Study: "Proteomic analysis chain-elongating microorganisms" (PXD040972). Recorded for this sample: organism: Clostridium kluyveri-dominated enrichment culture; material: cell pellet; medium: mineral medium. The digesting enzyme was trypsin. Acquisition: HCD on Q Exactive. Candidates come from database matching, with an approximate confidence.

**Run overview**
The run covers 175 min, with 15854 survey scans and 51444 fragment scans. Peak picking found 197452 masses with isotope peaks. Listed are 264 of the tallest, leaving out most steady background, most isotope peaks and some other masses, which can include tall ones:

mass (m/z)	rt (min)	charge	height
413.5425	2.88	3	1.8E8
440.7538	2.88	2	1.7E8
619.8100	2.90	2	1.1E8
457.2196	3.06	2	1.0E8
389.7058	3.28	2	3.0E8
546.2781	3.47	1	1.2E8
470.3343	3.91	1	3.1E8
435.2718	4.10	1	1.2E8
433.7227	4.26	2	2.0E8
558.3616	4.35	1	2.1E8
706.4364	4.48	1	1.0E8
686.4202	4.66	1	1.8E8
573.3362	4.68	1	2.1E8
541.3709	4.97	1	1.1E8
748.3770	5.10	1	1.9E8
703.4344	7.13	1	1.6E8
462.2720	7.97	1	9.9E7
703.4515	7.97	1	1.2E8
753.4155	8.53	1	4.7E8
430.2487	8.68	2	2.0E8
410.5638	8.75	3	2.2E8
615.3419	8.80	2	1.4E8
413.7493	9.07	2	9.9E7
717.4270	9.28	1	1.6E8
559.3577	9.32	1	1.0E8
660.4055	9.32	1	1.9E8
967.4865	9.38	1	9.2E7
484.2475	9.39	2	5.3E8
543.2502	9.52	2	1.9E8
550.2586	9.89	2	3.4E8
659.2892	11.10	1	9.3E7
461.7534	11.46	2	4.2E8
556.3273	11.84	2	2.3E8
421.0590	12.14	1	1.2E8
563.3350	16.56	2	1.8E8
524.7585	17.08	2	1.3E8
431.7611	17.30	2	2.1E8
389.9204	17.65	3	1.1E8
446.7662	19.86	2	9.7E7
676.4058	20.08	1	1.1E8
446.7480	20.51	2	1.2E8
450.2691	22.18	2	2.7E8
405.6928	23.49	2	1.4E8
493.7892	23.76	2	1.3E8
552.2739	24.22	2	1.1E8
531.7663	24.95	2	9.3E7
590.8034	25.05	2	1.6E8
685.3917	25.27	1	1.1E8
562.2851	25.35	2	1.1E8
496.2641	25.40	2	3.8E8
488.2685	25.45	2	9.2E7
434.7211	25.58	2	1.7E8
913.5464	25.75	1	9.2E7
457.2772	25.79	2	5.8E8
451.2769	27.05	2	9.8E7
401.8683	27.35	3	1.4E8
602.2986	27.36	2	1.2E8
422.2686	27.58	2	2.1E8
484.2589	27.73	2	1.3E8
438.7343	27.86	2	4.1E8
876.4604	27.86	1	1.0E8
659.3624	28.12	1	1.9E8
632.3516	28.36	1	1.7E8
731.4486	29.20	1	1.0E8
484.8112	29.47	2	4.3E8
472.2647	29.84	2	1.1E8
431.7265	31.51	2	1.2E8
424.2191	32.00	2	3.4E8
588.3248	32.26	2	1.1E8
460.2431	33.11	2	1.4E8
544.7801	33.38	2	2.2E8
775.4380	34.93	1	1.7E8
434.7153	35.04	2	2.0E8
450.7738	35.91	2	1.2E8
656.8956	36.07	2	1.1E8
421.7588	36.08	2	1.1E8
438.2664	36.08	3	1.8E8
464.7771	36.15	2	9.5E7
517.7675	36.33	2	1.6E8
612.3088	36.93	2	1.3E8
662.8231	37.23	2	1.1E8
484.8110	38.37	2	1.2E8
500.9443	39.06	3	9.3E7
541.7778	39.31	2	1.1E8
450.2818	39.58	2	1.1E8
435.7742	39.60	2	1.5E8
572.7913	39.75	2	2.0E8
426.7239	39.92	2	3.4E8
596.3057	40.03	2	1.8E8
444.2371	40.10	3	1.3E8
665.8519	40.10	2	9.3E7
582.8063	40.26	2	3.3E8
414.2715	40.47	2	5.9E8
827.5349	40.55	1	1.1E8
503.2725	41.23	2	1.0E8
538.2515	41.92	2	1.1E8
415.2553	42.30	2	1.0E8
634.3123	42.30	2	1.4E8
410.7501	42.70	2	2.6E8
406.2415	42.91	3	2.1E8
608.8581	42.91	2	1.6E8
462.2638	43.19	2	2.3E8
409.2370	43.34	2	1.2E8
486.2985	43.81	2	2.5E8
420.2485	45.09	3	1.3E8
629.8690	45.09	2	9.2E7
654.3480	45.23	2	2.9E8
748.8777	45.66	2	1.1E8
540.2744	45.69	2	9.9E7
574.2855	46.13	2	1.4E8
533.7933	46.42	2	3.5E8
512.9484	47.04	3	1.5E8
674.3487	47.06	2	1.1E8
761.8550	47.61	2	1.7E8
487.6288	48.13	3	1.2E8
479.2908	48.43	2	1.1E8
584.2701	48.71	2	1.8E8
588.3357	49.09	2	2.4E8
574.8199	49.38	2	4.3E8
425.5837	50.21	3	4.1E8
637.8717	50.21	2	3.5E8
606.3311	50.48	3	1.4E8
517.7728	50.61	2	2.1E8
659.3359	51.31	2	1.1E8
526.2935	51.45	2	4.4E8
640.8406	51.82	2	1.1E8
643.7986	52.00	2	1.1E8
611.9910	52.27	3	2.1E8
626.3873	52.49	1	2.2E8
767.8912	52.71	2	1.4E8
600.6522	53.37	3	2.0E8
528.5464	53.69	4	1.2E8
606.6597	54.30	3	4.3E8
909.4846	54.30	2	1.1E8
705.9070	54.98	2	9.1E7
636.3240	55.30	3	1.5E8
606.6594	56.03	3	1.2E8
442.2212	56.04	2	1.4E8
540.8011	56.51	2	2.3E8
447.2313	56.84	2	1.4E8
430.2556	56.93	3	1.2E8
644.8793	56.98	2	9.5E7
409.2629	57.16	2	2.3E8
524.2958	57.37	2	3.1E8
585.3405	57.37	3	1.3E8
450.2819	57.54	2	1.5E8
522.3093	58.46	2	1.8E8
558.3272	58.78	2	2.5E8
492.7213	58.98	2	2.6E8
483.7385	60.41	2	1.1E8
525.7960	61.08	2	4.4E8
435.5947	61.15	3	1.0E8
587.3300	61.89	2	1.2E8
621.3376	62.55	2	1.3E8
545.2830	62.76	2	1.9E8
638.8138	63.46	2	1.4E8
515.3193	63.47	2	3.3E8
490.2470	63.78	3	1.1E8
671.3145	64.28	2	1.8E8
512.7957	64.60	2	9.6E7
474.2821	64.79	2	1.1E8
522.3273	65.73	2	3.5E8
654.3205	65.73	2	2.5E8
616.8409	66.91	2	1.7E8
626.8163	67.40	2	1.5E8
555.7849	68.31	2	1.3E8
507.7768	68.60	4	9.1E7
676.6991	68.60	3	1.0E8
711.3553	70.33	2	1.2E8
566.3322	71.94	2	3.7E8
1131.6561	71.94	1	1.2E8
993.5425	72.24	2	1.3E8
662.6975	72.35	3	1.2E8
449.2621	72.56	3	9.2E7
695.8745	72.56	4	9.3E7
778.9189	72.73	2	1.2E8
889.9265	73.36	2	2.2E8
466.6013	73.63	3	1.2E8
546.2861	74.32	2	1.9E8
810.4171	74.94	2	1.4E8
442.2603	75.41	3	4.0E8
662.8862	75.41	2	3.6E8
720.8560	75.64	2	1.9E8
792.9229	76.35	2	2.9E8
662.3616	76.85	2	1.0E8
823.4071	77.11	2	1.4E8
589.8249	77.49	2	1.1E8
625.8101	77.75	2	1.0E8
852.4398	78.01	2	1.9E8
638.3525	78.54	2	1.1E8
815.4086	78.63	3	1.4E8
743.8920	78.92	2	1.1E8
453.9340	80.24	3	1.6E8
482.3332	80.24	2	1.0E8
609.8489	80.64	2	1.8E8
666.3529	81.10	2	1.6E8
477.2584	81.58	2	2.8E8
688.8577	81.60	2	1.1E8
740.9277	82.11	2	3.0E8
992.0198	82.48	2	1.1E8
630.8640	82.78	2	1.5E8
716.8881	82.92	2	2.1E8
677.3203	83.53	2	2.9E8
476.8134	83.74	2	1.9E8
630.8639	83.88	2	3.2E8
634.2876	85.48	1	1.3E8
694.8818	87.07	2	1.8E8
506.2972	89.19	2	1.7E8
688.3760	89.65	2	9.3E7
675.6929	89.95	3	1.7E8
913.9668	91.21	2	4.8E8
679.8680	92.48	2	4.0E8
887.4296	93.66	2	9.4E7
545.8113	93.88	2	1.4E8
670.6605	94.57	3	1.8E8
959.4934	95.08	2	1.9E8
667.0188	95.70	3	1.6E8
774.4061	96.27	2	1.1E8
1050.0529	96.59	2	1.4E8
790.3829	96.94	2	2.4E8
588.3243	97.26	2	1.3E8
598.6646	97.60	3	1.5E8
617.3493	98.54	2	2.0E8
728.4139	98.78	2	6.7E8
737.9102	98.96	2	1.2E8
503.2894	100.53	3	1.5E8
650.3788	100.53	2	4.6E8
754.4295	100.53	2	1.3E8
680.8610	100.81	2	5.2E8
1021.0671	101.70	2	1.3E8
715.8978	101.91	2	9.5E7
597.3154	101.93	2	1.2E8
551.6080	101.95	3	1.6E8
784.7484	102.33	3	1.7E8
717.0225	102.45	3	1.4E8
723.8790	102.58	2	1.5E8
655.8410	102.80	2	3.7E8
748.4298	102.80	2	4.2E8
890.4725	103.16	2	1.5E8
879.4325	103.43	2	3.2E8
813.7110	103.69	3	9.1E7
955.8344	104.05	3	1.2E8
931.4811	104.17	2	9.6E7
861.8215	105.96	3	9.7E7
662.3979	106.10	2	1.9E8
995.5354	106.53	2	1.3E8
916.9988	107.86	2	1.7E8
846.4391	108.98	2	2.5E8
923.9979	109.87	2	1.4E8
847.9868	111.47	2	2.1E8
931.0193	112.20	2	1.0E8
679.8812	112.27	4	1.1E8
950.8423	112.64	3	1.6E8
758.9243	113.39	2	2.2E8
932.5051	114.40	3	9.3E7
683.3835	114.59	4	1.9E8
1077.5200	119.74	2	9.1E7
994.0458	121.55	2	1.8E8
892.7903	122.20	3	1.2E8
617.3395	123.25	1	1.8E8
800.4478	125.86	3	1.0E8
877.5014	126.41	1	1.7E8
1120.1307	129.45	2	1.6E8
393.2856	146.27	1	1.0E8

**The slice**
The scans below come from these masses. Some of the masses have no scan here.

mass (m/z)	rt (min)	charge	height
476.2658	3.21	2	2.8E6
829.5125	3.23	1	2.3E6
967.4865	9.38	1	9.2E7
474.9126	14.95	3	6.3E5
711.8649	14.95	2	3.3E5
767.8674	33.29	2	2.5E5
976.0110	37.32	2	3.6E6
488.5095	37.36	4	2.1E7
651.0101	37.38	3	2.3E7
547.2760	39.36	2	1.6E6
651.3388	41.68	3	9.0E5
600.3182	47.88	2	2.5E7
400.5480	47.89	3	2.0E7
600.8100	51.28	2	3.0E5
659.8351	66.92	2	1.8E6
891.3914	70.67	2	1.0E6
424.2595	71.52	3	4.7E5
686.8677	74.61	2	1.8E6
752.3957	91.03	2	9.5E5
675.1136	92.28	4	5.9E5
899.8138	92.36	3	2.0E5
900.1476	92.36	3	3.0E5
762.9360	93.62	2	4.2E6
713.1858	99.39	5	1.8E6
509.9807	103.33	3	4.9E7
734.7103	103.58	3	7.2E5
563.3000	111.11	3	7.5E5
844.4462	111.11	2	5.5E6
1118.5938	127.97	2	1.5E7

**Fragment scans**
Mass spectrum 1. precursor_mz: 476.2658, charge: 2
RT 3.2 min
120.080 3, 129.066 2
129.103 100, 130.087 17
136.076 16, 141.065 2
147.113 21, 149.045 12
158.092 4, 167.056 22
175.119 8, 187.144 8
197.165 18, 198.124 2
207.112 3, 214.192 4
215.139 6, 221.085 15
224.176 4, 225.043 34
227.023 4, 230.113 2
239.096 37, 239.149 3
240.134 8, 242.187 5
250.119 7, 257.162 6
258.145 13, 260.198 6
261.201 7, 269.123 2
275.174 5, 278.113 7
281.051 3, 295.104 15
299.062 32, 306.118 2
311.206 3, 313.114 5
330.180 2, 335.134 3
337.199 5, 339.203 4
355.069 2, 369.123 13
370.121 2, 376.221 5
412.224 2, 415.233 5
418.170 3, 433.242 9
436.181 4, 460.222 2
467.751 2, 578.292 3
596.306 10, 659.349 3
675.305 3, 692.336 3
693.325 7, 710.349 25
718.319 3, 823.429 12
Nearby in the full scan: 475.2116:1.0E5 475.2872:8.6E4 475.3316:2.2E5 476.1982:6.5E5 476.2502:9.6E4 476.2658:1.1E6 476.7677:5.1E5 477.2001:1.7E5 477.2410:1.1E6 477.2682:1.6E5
Proposed peptide: KINYGTQK
Conf.: 0.99
Ion assignments: 129.103 = y1-H2O | 710.349 = y6 | 147.113 = y1 | 130.087 = y1-NH3 | 136.076 = Imm-Y | 258.145 = y2-NH3 | 823.429 = y7 | 596.306 = y5 | 433.242 = y4 | 693.325 = y6-NH3 | 257.162 = y2-H2O | 376.221 = y3 | 242.187 = b2 | 275.174 = y2 | 415.233 = y4-H2O | 224.176 = b2-H2O | 339.203 = b3-NH3 | 214.192 = a2 | 692.336 = y6-H2O | 578.292 = y5-H2O | 335.134 = internal NYG | 659.349 = b6-H2O | 467.751 = prec-NH3²⁺ | 330.180 = b6-H2O²⁺ | 412.224 = y7²⁺

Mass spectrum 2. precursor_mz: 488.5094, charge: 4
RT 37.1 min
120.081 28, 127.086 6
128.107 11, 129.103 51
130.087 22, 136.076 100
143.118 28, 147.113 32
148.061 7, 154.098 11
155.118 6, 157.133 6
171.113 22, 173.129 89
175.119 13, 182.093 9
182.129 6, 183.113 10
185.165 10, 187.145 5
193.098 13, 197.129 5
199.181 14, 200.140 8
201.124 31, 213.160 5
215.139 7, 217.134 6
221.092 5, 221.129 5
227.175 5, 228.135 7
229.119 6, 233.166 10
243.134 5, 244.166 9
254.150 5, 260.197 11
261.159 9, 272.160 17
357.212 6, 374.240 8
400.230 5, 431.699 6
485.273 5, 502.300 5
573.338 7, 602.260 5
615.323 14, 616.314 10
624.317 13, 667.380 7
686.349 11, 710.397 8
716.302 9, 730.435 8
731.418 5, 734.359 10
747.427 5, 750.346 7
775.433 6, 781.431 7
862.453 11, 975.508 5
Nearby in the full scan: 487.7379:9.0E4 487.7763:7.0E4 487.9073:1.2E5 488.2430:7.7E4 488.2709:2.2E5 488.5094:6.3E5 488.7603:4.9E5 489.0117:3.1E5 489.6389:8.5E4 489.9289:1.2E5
Proposed peptide: TVAVLGYGSQGHAHAQNLK
Conf.: 0.99
Ion assignments: 136.076 = Imm-Y | 173.129 = a2 | 129.103 = y1-H2O | 147.113 = y1 | 201.124 = b2 | 143.118 = internal VA-CO | 130.087 = y1-NH3 | 171.113 = internal VA | 272.160 = b3 | 624.317 = y12²⁺ | 193.098 = internal GY-CO | 260.197 = y2 | 183.113 = b2-H2O | 734.359 = y14²⁺ | 185.165 = internal VL-CO | 244.166 = a3 | 710.397 = y6 | 374.240 = y3 | 200.140 = internal NL-CO | 228.135 = internal NL | 781.431 = y7 | 573.338 = y5 | 357.212 = y3-NH3 | 502.300 = y4 | 213.160 = internal VL | 975.508 = y9 | 221.092 = internal GY | 485.273 = y4-NH3 | 254.150 = b3-H2O

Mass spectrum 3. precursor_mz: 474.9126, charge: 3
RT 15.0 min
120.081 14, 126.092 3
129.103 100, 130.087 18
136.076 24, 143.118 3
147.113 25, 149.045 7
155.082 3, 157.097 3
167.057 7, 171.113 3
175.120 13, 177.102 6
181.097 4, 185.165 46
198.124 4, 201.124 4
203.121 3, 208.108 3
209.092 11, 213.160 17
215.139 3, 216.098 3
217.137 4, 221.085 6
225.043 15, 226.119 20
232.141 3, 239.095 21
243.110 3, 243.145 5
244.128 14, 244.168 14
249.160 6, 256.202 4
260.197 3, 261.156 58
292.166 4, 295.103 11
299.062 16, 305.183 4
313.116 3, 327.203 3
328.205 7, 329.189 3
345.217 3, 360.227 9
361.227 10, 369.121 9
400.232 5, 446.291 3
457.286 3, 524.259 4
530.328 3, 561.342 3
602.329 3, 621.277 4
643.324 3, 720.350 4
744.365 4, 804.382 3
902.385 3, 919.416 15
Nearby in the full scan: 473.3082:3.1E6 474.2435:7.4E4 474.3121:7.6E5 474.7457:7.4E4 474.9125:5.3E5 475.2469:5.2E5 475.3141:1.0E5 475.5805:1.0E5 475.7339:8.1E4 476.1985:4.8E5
Proposed peptide: VLYKDSDNQVNK
Conf.: 0.99
Ion assignments: 129.103 = y1-H2O | 261.156 = y2 | 185.165 = a2 | 147.113 = y1 | 136.076 = Imm-Y | 130.087 = y1-NH3 | 213.160 = b2 | 919.416 = y8 | 244.128 = y2-NH3 | 360.227 = y3 | 243.145 = y2-H2O | 524.259 = y9²⁺ | 902.385 = y8-NH3 | 602.329 = y5 | 804.382 = y7

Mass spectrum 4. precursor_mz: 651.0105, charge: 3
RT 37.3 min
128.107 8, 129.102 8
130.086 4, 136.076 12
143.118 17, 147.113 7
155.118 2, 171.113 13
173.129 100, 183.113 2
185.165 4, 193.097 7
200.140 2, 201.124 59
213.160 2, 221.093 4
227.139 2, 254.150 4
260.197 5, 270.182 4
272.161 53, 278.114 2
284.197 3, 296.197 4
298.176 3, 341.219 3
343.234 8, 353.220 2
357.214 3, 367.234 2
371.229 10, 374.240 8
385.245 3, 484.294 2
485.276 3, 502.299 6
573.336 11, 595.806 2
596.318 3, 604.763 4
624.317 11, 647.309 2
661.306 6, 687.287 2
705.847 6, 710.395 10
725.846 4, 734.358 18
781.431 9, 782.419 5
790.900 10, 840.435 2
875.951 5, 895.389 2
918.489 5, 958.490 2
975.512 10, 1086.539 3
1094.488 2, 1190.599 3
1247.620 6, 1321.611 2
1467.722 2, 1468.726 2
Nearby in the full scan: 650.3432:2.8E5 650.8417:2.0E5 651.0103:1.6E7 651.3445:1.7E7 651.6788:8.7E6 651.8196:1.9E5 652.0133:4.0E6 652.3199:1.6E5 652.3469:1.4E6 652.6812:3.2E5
Same neutral mass as scan 2, in a different charge state and at about the same time. The peaks in common include that scan's y3, y4, y5, y6, y7, y9, y12²⁺ and y14²⁺.
Proposed peptide: TVAVLGYGSQGHAHAQNLK
Conf.: 0.99
Ion assignments: 173.129 = a2 | 201.124 = b2 | 272.161 = b3 | 734.358 = y14²⁺ | 143.118 = internal VA-CO | 171.113 = internal VA | 136.076 = Imm-Y | 624.317 = y12²⁺ | 573.336 = y5 | 710.395 = y6 | 371.229 = b4 | 790.900 = y15²⁺ | 975.512 = y9 | 781.431 = y7 | 129.102 = y1-H2O | 374.240 = y3 | 343.234 = a4 | 147.113 = y1 | 193.097 = internal GY-CO | 1247.620 = y12 | 705.847 = y13²⁺ | 502.299 = y4 | 875.951 = y17²⁺ | 918.489 = y8 | 260.197 = y2 | 185.165 = internal VL-CO | 254.150 = b3-H2O | 725.846 = y14-NH3²⁺ | 221.093 = internal GY | 270.182 = internal VAV | 130.086 = y1-NH3 | 1086.539 = y10-NH3 | 341.219 = internal AVLG | 485.276 = y4-NH3 | 1190.599 = y11 | 357.214 = y3-NH3 | 284.197 = internal AVL | 353.220 = b4-H2O | 595.806 = y11²⁺ | 840.435 = y16²⁺ | 183.113 = b2-H2O | 1468.726 = y14 M+1 | 278.114 = internal GYG | 213.160 = internal VL | 1467.722 = y14

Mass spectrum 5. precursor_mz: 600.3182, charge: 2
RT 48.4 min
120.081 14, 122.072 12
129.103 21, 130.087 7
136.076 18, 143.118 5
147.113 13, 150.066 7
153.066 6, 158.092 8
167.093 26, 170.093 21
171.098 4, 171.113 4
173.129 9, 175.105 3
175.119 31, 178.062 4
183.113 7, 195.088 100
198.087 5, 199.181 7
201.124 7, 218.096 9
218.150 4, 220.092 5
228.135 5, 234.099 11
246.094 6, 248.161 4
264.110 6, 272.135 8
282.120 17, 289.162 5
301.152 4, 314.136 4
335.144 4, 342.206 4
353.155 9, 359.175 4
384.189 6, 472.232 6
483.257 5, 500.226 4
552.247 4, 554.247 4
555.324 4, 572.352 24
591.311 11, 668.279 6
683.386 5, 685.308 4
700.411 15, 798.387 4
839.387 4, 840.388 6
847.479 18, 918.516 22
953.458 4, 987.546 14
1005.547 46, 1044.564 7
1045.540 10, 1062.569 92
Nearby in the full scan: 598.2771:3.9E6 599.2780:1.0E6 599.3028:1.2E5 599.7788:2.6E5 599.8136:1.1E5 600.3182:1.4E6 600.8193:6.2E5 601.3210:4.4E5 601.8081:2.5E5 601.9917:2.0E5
Proposed peptide: HGSAFQGLLNR
Conf.: 0.99
Ion assignments: 195.088 = b2 | 1062.569 = y10 | 1005.547 = y9 | 175.119 = y1 | 167.093 = a2 | 572.352 = y5 | 918.516 = y8 | 847.479 = y7 | 282.120 = b3 | 700.411 = y6 | 987.546 = y9-H2O | 120.081 = Imm-F | 591.311 = prec-H2O²⁺ | 1045.540 = y10-NH3 | 353.155 = b4 | 158.092 = y1-NH3 | 272.135 = y2-NH3 | 1044.564 = y10-H2O | 264.110 = b3-H2O | 668.279 = b7-NH3 | 472.232 = a5 | 143.118 = internal GL-CO | 228.135 = internal LN | 683.386 = y6-NH3 | 289.162 = y2 | 171.113 = internal GL | 500.226 = b5 | 685.308 = b7 | 335.144 = b4-H2O | 798.387 = b8 | 555.324 = y5-NH3

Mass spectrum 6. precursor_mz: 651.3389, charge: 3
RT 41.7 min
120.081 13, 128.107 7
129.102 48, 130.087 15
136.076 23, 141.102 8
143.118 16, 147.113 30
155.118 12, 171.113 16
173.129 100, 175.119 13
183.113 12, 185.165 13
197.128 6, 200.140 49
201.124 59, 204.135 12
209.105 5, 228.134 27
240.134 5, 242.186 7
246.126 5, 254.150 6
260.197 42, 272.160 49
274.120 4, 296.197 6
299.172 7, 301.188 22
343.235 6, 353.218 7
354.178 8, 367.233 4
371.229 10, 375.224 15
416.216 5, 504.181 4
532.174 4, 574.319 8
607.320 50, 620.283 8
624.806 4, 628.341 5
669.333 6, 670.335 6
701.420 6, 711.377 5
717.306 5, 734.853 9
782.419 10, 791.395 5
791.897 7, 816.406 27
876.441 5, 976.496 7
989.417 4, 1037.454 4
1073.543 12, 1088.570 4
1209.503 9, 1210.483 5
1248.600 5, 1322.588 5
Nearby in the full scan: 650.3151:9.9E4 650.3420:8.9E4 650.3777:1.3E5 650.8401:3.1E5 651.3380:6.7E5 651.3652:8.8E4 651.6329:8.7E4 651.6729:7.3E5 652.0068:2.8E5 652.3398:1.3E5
Against scan 4, the neutral mass is about 0.99 Da heavier. Recurring here: scan 4's b2, b3, b4, y1 and y2. Shifted by that mass: that scan's y3 to 375.224, y5 to 574.319, y6 to 711.377, y7 to 782.419, y12 to 1248.600.
Proposed peptide: TVAVLGYGSQGHAHAQN[Deamidated]LK
Conf.: 0.99
Ion assignments: 173.129 = a2 | 201.124 = b2 | 272.160 = b3 | 129.102 = y1-H2O | 260.197 = y2 | 147.113 = y1 | 136.076 = Imm-Y | 143.118 = internal VA-CO | 171.113 = internal VA | 130.087 = y1-NH3 | 375.224 = y3 | 183.113 = b2-H2O | 782.419 = y7 | 371.229 = b4 | 734.853 = y14²⁺ | 574.319 = y5 | 791.897 = y15²⁺ M+1 | 976.496 = b10 | 353.218 = b4-H2O | 242.186 = y2-H2O | 254.150 = b3-H2O | 343.235 = a4 | 1248.600 = y12 | 209.105 = internal HA | 876.441 = y17²⁺ | 791.395 = y15²⁺ | 711.377 = y6 | 624.806 = y12²⁺

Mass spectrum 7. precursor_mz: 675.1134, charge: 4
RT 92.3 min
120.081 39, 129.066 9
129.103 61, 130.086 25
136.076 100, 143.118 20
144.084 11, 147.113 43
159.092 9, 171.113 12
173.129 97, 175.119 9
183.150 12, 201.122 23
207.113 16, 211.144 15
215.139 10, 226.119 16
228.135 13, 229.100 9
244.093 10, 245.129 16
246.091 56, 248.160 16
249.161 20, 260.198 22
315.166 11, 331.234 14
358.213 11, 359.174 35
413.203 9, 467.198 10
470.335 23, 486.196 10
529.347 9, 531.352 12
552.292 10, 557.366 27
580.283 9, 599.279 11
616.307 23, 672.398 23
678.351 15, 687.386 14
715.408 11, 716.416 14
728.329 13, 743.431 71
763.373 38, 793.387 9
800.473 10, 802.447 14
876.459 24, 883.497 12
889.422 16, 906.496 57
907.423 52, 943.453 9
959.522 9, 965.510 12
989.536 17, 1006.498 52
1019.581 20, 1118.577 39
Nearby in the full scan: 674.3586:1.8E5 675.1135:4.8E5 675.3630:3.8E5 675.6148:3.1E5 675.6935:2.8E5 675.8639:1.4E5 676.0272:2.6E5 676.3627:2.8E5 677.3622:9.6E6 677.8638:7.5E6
Proposed peptide: SINKPFITVLNSQHPYDPDTVALK
Conf.: 0.90
Ion assignments: 136.076 = Imm-Y | 173.129 = a2 | 743.431 = y7 | 129.103 = y1-H2O | 147.113 = y1 | 1118.577 = y10 | 120.081 = Imm-F | 130.086 = y1-NH3 | 201.122 = b2 | 260.198 = y2 | 331.234 = y3 | 687.386 = b6 | 531.352 = y5 | 883.497 = b8-H2O | 358.213 = internal PFI | 315.166 = b3 | 800.473 = b7 | 467.198 = internal NSQH | 413.203 = internal PDTV

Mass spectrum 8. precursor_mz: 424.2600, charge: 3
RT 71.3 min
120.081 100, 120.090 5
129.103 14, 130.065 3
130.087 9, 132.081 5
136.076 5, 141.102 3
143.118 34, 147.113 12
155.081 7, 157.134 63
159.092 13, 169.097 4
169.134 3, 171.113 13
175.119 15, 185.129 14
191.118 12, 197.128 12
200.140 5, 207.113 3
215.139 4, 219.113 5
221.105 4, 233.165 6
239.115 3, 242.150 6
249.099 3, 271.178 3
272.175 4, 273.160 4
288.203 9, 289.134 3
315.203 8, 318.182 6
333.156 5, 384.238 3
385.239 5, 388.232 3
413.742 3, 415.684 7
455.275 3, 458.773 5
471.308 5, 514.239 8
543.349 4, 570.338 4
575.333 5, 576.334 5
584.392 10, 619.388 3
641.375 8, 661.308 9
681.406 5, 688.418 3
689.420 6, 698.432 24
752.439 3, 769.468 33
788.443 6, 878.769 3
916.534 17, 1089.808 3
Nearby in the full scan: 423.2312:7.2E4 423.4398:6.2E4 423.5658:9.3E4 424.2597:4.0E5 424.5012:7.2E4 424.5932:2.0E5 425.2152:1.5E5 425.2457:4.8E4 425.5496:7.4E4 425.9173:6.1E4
Proposed peptide: ALGLFANLRPAK
Conf.: 0.99
Ion assignments: 120.081 = Imm-F | 157.134 = a2 | 143.118 = internal LG-CO | 769.468 = y7 | 698.432 = y6 | 916.534 = y8 | 129.103 = y1-H2O | 185.129 = b2 | 171.113 = internal LG | 147.113 = y1 | 191.118 = internal FA-CO | 584.392 = y5 | 130.087 = y1-NH3 | 315.203 = y3 | 242.150 = b3 | 318.182 = internal GLF | 471.308 = y4 | 219.113 = internal FA | 385.239 = y7²⁺ | 681.406 = y6-NH3 | 458.773 = y8²⁺ | 333.156 = internal FAN | 200.140 = y2-H2O | 169.097 = internal PA | 752.439 = y7-NH3 | 455.275 = internal ANLR | 141.102 = internal PA-CO | 384.238 = internal NLR

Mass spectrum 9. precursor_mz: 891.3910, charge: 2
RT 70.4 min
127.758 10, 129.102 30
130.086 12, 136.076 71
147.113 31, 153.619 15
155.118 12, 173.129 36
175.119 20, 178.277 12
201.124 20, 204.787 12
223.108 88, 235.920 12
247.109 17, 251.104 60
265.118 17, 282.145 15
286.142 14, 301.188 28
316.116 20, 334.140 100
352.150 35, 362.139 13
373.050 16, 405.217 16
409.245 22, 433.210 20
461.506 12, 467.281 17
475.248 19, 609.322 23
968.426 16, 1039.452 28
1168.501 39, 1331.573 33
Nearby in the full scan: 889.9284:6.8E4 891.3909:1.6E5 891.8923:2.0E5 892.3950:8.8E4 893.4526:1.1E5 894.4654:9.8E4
Proposed peptide: SYTVYEADEDAEYVK
Conf.: 0.99
Ion assignments: 334.140 = b3-H2O | 223.108 = a2 | 136.076 = Imm-Y | 251.104 = b2 | 1168.501 = y10 | 173.129 = internal TV-CO | 352.150 = b3 | 1331.573 = y11 | 147.113 = y1 | 129.102 = y1-H2O | 1039.452 = y9 | 609.322 = y5 | 409.245 = y3 | 201.124 = internal TV | 433.210 = b4-H2O | 316.116 = internal EAD | 265.118 = internal YT | 247.109 = internal YT-H2O | 968.426 = y8 | 130.086 = y1-NH3

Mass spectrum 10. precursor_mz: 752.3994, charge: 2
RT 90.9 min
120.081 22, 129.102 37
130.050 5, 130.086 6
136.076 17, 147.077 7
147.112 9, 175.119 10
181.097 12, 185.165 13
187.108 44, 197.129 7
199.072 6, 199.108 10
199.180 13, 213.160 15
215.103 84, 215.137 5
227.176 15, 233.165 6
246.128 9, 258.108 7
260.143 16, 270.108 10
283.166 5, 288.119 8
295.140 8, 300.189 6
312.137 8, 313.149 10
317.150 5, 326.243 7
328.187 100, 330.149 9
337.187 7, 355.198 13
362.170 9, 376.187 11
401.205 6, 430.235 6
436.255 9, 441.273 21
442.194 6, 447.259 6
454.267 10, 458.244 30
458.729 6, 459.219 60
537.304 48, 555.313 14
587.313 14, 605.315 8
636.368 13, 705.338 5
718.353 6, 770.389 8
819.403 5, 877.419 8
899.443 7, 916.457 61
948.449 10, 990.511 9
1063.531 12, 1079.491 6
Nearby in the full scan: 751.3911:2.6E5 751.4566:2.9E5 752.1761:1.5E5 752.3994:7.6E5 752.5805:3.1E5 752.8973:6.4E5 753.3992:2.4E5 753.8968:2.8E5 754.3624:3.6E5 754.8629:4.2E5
Proposed peptide: DVILFPTMKPSQQ
Conf.: 0.99
Ion assignments: 328.187 = b3 | 215.103 = b2 | 916.457 = y8 | 459.219 = y4 | 187.108 = a2 | 458.244 = internal PTMK | 120.081 = Imm-F | 441.273 = b4 | 260.143 = internal MK | 213.160 = internal VI | 227.176 = internal IL | 587.313 = y5 | 199.180 = internal IL-CO | 185.165 = internal VI-CO | 1063.531 = y9 | 181.097 = internal PT-H2O | 313.149 = internal PSQ | 199.108 = internal PT | 362.170 = y3 | 330.149 = internal PTM | 312.137 = internal PTM-H2O | 295.140 = internal PSQ-H2O | 899.443 = y8-NH3 | 258.108 = y2-NH3 | 147.077 = y1 | 326.243 = internal VIL | 401.205 = y7-H2O²⁺ | 718.353 = y6 | 300.189 = a3 | 442.194 = y4-NH3 | 458.729 = y8²⁺ | 819.403 = y7 | 130.050 = y1-NH3

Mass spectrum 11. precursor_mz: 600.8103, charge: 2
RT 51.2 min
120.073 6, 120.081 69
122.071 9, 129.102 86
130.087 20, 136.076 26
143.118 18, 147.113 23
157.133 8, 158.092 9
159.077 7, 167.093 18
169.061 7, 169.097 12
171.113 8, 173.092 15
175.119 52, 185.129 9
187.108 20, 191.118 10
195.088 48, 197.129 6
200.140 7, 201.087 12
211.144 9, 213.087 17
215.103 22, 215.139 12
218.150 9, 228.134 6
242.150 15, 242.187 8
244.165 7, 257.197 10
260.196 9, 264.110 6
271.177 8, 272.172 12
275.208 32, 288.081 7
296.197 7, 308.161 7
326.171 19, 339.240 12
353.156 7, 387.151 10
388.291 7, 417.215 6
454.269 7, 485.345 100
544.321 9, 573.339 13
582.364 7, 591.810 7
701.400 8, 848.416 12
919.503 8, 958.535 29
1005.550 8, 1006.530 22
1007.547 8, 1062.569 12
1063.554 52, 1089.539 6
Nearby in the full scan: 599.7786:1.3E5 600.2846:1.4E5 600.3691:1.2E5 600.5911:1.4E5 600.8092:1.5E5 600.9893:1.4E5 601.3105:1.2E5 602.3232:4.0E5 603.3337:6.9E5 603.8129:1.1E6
Against scan 5, this peptide measures about 0.98 Da heavier. Shared peaks include scan 5's b2, b4 and y1. Shifted by that mass: scan 5's y5 to 573.339, y6 to 701.400, y8 to 919.503, y9 to 1006.530, y10 to 1063.554.
Proposed peptide: HGSAFQGLLN[Deamidated]R
Conf.: 0.98
Ion assignments: 120.081 = Imm-F | 175.119 = y1 | 1063.554 = y10 | 195.088 = b2 | 1006.530 = y9 | 167.093 = a2 | 573.339 = y5 | 158.092 = y1-NH3 | 701.400 = y6 | 919.503 = y8 | 591.810 = prec-H2O²⁺ | 353.156 = b4 | 264.110 = b3-H2O

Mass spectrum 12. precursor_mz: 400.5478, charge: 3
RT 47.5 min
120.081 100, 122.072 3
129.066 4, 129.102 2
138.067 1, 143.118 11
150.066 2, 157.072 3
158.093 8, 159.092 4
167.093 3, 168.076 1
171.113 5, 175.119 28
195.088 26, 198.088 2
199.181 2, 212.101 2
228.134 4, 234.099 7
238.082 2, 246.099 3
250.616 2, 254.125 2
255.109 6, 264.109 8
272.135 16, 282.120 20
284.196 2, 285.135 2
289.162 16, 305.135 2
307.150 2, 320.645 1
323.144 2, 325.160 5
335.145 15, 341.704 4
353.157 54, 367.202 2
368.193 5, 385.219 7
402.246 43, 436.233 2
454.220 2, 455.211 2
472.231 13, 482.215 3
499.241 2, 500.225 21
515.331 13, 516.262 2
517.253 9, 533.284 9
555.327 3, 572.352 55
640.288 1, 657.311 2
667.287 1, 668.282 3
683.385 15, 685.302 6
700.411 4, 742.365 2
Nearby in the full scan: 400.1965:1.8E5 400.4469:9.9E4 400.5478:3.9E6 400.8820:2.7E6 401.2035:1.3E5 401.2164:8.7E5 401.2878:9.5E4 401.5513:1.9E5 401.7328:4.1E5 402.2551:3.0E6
The same neutral mass as scan 5, at another charge. Shared peaks include scan 5's b3, b4, b5, b7, y1, y2, y5 and y6.
Proposed peptide: HGSAFQGLLNR
Conf.: 0.99
Ion assignments: 120.081 = Imm-F | 572.352 = y5 | 353.157 = b4 | 402.246 = y3 | 175.119 = y1 | 195.088 = b2 | 500.225 = b5 | 282.120 = b3 | 272.135 = y2-NH3 | 289.162 = y2 | 683.385 = y6-NH3 | 335.145 = b4-H2O | 472.231 = a5 | 515.331 = y4 | 143.118 = internal GL-CO | 264.109 = b3-H2O | 158.093 = y1-NH3 | 385.219 = y3-NH3 | 685.302 = b7 | 325.160 = a4 | 171.113 = internal GL | 700.411 = y6 | 228.134 = internal LN | 167.093 = a2 | 555.327 = y5-NH3 | 482.215 = b5-H2O | 668.282 = b7-NH3 | 254.125 = a3 | 250.616 = b5²⁺ | 657.311 = a7 | 284.196 = internal GLL | 168.076 = b4-H2O²⁺

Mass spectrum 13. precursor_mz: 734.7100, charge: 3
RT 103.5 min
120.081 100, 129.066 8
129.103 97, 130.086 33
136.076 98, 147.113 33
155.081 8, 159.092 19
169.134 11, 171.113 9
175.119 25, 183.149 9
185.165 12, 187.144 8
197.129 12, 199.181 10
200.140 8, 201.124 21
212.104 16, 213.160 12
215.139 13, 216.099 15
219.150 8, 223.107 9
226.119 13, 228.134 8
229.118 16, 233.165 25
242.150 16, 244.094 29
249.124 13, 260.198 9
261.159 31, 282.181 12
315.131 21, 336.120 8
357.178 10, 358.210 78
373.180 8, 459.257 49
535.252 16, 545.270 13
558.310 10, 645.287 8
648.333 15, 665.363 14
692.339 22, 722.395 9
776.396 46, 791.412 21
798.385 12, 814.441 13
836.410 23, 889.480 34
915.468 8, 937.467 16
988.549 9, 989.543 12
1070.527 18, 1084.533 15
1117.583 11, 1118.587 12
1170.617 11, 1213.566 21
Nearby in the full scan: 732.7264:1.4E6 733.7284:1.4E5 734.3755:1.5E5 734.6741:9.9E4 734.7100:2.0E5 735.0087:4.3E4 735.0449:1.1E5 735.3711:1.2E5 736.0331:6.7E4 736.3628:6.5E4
Proposed peptide: KAGYDLEIVEFTDYVTPNK
Conf.: 0.90
Ion assignments: 120.081 = Imm-F | 136.076 = Imm-Y | 129.103 = y1-H2O | 358.210 = y3 | 459.257 = y4 | 147.113 = y1 | 130.086 = y1-NH3 | 261.159 = y2 | 836.410 = y7 | 201.124 = internal VT | 1213.566 = y10 | 535.252 = b5 | 937.467 = y8 | 212.104 = internal PN | 229.118 = internal DL | 1084.533 = y9 | 648.333 = b6 | 249.124 = internal FT | 185.165 = internal IV-CO | 1118.587 = b10 | 213.160 = internal IV | 989.543 = b9 | 336.120 = internal GYD | 129.066 = internal AG | 200.140 = b2

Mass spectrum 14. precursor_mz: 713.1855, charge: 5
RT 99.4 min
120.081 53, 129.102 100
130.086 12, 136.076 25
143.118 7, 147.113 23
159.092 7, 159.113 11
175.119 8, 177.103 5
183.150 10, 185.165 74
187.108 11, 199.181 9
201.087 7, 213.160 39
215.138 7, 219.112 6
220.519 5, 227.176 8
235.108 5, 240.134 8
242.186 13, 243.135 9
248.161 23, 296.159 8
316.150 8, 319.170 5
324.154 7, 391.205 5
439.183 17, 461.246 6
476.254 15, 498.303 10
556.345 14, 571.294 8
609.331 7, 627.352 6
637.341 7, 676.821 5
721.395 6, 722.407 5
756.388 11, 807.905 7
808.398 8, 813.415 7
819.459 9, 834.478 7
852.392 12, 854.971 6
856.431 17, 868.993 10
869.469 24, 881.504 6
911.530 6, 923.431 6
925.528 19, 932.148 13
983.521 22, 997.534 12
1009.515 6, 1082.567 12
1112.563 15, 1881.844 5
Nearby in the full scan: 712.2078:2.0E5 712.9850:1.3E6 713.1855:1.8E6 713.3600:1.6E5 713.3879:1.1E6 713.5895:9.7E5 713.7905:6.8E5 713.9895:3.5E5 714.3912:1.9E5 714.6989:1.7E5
Proposed peptide: LVLKGEKPLDGRPGEFLPPEDFEKIEEHLTK selected as M+1
Conf.: 0.90
Ion assignments: 129.102 = y1-H2O | 185.165 = a2 | 120.081 = Imm-F | 213.160 = b2 | 869.469 = y7 | 248.161 = y2 | 147.113 = y1 | 925.528 = b17²⁺ | 439.183 = internal PPED | 856.431 = y14²⁺ | 242.186 = internal LK | 130.086 = y1-NH3 | 756.388 = y6 | 498.303 = y4 | 868.993 = b16²⁺ | 243.135 = internal IE | 571.294 = y14³⁺ | 215.138 = internal LT | 324.154 = internal PPE | 609.331 = y5-H2O | 637.341 = y10²⁺ | 807.905 = y13²⁺ | 627.352 = y5

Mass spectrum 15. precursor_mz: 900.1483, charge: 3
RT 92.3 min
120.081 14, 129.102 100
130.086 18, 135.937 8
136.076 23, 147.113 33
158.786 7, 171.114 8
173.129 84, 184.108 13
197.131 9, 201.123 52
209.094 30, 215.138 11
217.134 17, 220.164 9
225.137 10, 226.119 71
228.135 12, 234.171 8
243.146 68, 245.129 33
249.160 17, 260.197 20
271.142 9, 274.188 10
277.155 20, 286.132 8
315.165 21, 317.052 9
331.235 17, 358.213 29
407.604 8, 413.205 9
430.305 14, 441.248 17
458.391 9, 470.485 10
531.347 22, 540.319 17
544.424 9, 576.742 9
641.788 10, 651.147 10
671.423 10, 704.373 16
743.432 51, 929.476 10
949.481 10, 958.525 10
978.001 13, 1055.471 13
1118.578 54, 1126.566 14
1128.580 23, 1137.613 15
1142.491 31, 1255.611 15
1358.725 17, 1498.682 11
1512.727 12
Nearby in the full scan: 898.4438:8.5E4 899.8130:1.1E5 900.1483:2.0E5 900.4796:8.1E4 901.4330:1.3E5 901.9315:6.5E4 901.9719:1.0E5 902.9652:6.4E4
Proposed peptide: SINKPFITVLNSQHPYDPDTVALK selected as M+1
Conf.: 0.98
Ion assignments: 129.102 = y1-H2O | 173.129 = a2 | 1118.578 = y10 | 201.123 = b2 | 743.432 = y7 | 147.113 = y1 | 358.213 = internal PFI | 136.076 = Imm-Y | 531.347 = y5 | 315.165 = b3 | 260.197 = y2 | 130.086 = y1-NH3 | 540.319 = b5 | 331.235 = y3 | 1255.611 = y11 | 120.081 = Imm-F | 430.305 = y4 | 978.001 = b17²⁺ | 949.481 = y17²⁺ | 413.205 = internal PDTV

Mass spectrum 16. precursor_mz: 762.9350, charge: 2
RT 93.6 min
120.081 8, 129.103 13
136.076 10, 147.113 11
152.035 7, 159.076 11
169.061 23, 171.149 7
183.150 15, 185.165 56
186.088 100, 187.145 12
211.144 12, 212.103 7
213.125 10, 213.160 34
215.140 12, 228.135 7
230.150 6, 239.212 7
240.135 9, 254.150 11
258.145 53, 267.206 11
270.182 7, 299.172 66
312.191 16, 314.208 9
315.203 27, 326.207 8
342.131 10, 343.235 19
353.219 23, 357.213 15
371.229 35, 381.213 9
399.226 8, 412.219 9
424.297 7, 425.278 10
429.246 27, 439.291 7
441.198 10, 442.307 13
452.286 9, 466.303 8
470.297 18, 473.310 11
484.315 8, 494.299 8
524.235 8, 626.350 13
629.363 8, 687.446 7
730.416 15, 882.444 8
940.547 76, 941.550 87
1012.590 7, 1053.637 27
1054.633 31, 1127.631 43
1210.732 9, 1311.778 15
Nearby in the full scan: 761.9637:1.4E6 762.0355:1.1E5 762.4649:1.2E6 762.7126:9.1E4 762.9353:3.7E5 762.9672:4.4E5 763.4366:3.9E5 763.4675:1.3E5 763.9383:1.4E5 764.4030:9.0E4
Proposed peptide: GQLVPDEVTINIVK
Conf.: 0.90
Ion assignments: 186.088 = b2 | 299.172 = b3 | 1127.631 = y10 | 169.061 = b2-NH3 | 129.103 = y1-H2O | 473.310 = y4 | 147.113 = y1 | 441.198 = internal VPDE | 342.131 = internal PDE | 381.213 = b4-NH3 | 687.446 = y6
Looks chimeric with: VLTGVLPITSINPAK [z=2] - 213.160 = b2 | 314.208 = b3 | 315.203 = y3 | 371.229 = b4 | 429.246 = y4 | 470.297 = b5 | 629.363 = y6 | 730.416 = y7 | 940.547 = y9 | 1053.637 = y10

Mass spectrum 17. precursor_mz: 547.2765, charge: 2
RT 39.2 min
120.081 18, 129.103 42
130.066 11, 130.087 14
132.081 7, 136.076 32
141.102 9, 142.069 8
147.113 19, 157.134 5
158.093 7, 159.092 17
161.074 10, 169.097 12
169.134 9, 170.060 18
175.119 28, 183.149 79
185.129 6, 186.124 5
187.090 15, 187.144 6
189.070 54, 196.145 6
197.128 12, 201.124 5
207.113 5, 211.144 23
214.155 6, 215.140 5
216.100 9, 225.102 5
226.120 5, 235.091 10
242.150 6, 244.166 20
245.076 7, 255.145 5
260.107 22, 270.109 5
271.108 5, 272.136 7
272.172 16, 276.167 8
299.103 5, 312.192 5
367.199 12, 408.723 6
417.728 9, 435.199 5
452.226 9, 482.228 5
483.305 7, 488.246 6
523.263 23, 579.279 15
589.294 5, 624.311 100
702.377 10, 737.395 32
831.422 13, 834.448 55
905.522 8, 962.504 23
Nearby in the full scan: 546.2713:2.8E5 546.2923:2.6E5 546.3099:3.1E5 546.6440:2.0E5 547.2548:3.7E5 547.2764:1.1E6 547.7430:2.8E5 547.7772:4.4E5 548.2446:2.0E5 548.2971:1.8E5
Proposed peptide: MGAPITAYNR
Conf.: 0.99
Ion assignments: 624.311 = y5 | 183.149 = internal PI-CO | 834.448 = y7 | 189.070 = b2 | 136.076 = Imm-Y | 737.395 = y6 | 175.119 = y1 | 211.144 = internal PI | 962.504 = y9 | 523.263 = y4 | 260.107 = b3 | 169.097 = internal AP | 197.128 = internal IT-H2O | 161.074 = a2 | 141.102 = internal AP-CO | 452.226 = y3 | 417.728 = y7²⁺ | 158.093 = y1-NH3 | 272.136 = y2-NH3 | 408.723 = y7-H2O²⁺ | 187.144 = internal IT-CO | 435.199 = y3-NH3 | 215.140 = internal IT | 312.192 = internal PIT | 226.120 = internal GAP

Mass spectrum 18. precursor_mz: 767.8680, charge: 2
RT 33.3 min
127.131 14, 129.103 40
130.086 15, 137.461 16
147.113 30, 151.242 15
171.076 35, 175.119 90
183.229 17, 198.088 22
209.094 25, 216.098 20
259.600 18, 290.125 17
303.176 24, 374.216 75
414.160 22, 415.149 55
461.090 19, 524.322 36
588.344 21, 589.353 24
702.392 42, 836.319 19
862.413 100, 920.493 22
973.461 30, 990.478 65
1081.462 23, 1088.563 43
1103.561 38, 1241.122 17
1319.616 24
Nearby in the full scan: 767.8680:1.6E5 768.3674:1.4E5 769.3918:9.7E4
Proposed peptide: QSTDLQC[Carbamidomethyl]NTIAQR
Conf.: 0.99
Ion assignments: 862.413 = y7 | 175.119 = y1 | 374.216 = y3 | 990.478 = y8 | 415.149 = b4-NH3 | 702.392 = y6 | 1103.561 = y9 | 973.461 = y8-NH3 | 303.176 = y2 | 1319.616 = y11 | 414.160 = b4-H2O | 198.088 = b2-H2O | 588.344 = y5 | 216.098 = b2

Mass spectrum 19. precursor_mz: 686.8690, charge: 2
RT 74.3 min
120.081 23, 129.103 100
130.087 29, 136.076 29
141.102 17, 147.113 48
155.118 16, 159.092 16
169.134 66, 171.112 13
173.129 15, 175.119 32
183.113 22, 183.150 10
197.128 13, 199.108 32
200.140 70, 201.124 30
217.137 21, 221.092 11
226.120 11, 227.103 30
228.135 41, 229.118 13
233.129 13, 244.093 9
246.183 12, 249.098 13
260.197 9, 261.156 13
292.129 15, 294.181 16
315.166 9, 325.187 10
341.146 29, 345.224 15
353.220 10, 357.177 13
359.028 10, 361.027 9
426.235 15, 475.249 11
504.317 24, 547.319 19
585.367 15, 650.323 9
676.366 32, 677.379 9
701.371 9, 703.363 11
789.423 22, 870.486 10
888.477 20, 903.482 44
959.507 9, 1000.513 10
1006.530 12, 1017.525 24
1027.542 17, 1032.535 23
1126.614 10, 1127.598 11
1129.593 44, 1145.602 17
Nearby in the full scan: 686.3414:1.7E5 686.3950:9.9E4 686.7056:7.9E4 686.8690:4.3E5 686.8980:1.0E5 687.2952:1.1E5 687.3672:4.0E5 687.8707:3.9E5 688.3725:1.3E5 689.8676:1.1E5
Proposed peptide: INSEIIDIDVNK
Conf.: 0.99
Ion assignments: 129.103 = y1-H2O | 200.140 = a2 | 147.113 = y1 | 228.135 = b2 | 130.087 = y1-NH3 | 1145.602 = y10 | 261.156 = y2 | 475.249 = y4 | 1127.598 = y10-H2O | 703.363 = y6 | 315.166 = b3

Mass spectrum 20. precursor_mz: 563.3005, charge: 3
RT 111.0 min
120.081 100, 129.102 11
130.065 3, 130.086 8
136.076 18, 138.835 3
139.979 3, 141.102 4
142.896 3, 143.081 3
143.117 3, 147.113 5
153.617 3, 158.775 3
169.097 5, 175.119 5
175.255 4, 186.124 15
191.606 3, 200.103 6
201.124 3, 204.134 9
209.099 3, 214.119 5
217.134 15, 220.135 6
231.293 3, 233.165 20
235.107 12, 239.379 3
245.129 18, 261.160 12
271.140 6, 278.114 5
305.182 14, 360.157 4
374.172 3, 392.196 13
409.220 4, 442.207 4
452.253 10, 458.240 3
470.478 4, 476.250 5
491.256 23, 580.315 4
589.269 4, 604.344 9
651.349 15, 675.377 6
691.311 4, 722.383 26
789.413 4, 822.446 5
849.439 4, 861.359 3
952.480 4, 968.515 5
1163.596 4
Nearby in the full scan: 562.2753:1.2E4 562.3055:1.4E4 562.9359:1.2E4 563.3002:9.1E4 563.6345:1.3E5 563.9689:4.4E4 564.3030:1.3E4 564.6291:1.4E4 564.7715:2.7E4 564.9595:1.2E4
Proposed peptide: FLSQPFFVAAQFTGK
Conf.: 0.99
Ion assignments: 120.081 = Imm-F | 722.383 = y7 | 233.165 = a2 | 245.129 = internal PF | 217.134 = internal PF-CO | 651.349 = y6 | 186.124 = y2-H2O | 305.182 = y3 | 392.196 = internal PFF | 261.160 = b2 | 129.102 = y1-H2O | 452.253 = y4 | 204.134 = y2 | 130.086 = y1-NH3 | 271.140 = internal AAQ | 200.103 = internal AQ | 147.113 = y1 | 476.250 = b4 | 968.515 = y9 | 580.315 = y5 | 458.240 = b4-H2O | 201.124 = internal LS | 143.081 = internal AA

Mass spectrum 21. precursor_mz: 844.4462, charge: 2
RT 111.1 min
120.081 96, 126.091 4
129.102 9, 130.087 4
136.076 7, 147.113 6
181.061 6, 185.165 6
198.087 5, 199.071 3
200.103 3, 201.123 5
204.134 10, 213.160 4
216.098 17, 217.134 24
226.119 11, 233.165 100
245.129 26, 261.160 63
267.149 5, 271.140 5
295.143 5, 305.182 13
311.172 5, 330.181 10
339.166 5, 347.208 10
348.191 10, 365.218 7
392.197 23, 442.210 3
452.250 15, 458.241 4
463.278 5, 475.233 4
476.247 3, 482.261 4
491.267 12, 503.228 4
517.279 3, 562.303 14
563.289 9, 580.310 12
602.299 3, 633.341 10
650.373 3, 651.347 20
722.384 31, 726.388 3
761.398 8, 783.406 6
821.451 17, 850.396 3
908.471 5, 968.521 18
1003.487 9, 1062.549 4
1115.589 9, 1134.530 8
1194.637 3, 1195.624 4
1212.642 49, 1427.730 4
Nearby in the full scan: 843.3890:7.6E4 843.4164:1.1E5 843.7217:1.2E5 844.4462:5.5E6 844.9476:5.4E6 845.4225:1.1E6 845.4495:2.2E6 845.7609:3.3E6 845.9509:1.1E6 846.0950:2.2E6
Same neutral mass as scan 20, at another charge and at about the same time. Shared peaks include scan 20's y1, y2, y3, y4, y5, y6, y7 and y9.
Proposed peptide: FLSQPFFVAAQFTGK
Conf.: 0.99
Ion assignments: 233.165 = a2 | 120.081 = Imm-F | 261.160 = b2 | 1212.642 = y11 | 722.384 = y7 | 245.129 = internal PF | 217.134 = internal PF-CO | 392.197 = internal PFF | 651.347 = y6 | 968.521 = y9 | 821.451 = y8 | 216.098 = internal SQ | 452.250 = y4 | 562.303 = y5-H2O | 305.182 = y3 | 580.310 = y5 | 491.267 = internal PFFV | 226.119 = internal QP | 330.181 = b3-H2O | 348.191 = b3 | 633.341 = y6-H2O | 204.134 = y2 | 1115.589 = y10 | 129.102 = y1-H2O | 147.113 = y1 | 267.149 = internal FF-CO | 271.140 = internal AAQ | 198.087 = internal SQ-H2O | 295.143 = internal FF | 201.123 = internal LS | 458.241 = b4-H2O | 130.087 = y1-NH3 | 1427.730 = y13 | 1195.624 = y11-NH3 | 200.103 = internal AQ | 1194.637 = y11-H2O | 476.247 = b4

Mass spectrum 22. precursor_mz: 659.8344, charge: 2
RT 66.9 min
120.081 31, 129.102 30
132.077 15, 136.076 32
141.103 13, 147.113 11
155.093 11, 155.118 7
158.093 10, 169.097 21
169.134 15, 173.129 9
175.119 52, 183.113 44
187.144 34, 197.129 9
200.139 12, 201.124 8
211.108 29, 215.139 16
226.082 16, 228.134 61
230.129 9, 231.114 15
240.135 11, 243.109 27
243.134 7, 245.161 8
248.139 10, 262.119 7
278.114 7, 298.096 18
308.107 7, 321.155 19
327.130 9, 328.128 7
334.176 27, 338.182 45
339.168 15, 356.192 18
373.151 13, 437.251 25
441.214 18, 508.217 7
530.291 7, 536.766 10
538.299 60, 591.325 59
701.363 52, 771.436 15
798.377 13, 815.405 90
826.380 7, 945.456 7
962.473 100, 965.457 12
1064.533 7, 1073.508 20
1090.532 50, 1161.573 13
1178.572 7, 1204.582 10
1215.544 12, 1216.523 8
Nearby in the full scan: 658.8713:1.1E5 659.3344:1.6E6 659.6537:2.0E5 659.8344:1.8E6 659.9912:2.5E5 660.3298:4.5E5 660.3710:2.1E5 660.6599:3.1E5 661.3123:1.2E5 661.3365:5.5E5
Proposed peptide: LNQFNYTVYR selected as M+1
Conf.: 0.99
Ion assignments: 962.473 = y7 | 815.405 = y6 | 228.134 = b2 | 538.299 = y4 | 701.363 = y5 | 175.119 = y1 | 1090.532 = y8 | 338.182 = y2 | 183.113 = internal TV-H2O | 136.076 = Imm-Y | 120.081 = Imm-F | 211.108 = b2-NH3 | 243.109 = internal NQ | 437.251 = y3 | 1073.508 = y8-NH3 | 321.155 = y2-NH3 | 356.192 = b3 | 339.168 = b3-NH3 | 798.377 = y6-NH3 | 200.139 = a2 | 536.766 = y8-H2O²⁺ | 158.093 = y1-NH3 | 1204.582 = y9 | 173.129 = internal TV-CO | 201.124 = internal TV | 262.119 = internal FN | 278.114 = internal NY

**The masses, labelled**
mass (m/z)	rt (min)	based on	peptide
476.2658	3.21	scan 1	KINYGTQK
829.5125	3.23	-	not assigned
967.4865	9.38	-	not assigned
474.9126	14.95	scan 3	VLYKDSDNQVNK
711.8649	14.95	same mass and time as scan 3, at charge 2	VLYKDSDNQVNK
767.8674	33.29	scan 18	QSTDLQC[Carbamidomethyl]NTIAQR
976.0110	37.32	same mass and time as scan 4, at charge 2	TVAVLGYGSQGHAHAQNLK
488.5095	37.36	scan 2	TVAVLGYGSQGHAHAQNLK
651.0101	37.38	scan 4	TVAVLGYGSQGHAHAQNLK
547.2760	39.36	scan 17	MGAPITAYNR
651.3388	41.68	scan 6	TVAVLGYGSQGHAHAQN[Deamidated]LK
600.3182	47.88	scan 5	HGSAFQGLLNR
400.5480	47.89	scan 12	HGSAFQGLLNR
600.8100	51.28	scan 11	HGSAFQGLLN[Deamidated]R
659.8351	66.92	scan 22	LNQFNYTVYR selected as M+1
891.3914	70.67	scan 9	SYTVYEADEDAEYVK
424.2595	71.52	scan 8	ALGLFANLRPAK
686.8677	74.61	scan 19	INSEIIDIDVNK
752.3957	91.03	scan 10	DVILFPTMKPSQQ
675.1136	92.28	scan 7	SINKPFITVLNSQHPYDPDTVALK
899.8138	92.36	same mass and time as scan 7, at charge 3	SINKPFITVLNSQHPYDPDTVALK
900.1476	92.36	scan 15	SINKPFITVLNSQHPYDPDTVALK selected as M+1
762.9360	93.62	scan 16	GQLVPDEVTINIVK
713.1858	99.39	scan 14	LVLKGEKPLDGRPGEFLPPEDFEKIEEHLTK selected as M+1
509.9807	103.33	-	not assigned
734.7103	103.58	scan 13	KAGYDLEIVEFTDYVTPNK
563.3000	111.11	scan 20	FLSQPFFVAAQFTGK
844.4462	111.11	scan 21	FLSQPFFVAAQFTGK
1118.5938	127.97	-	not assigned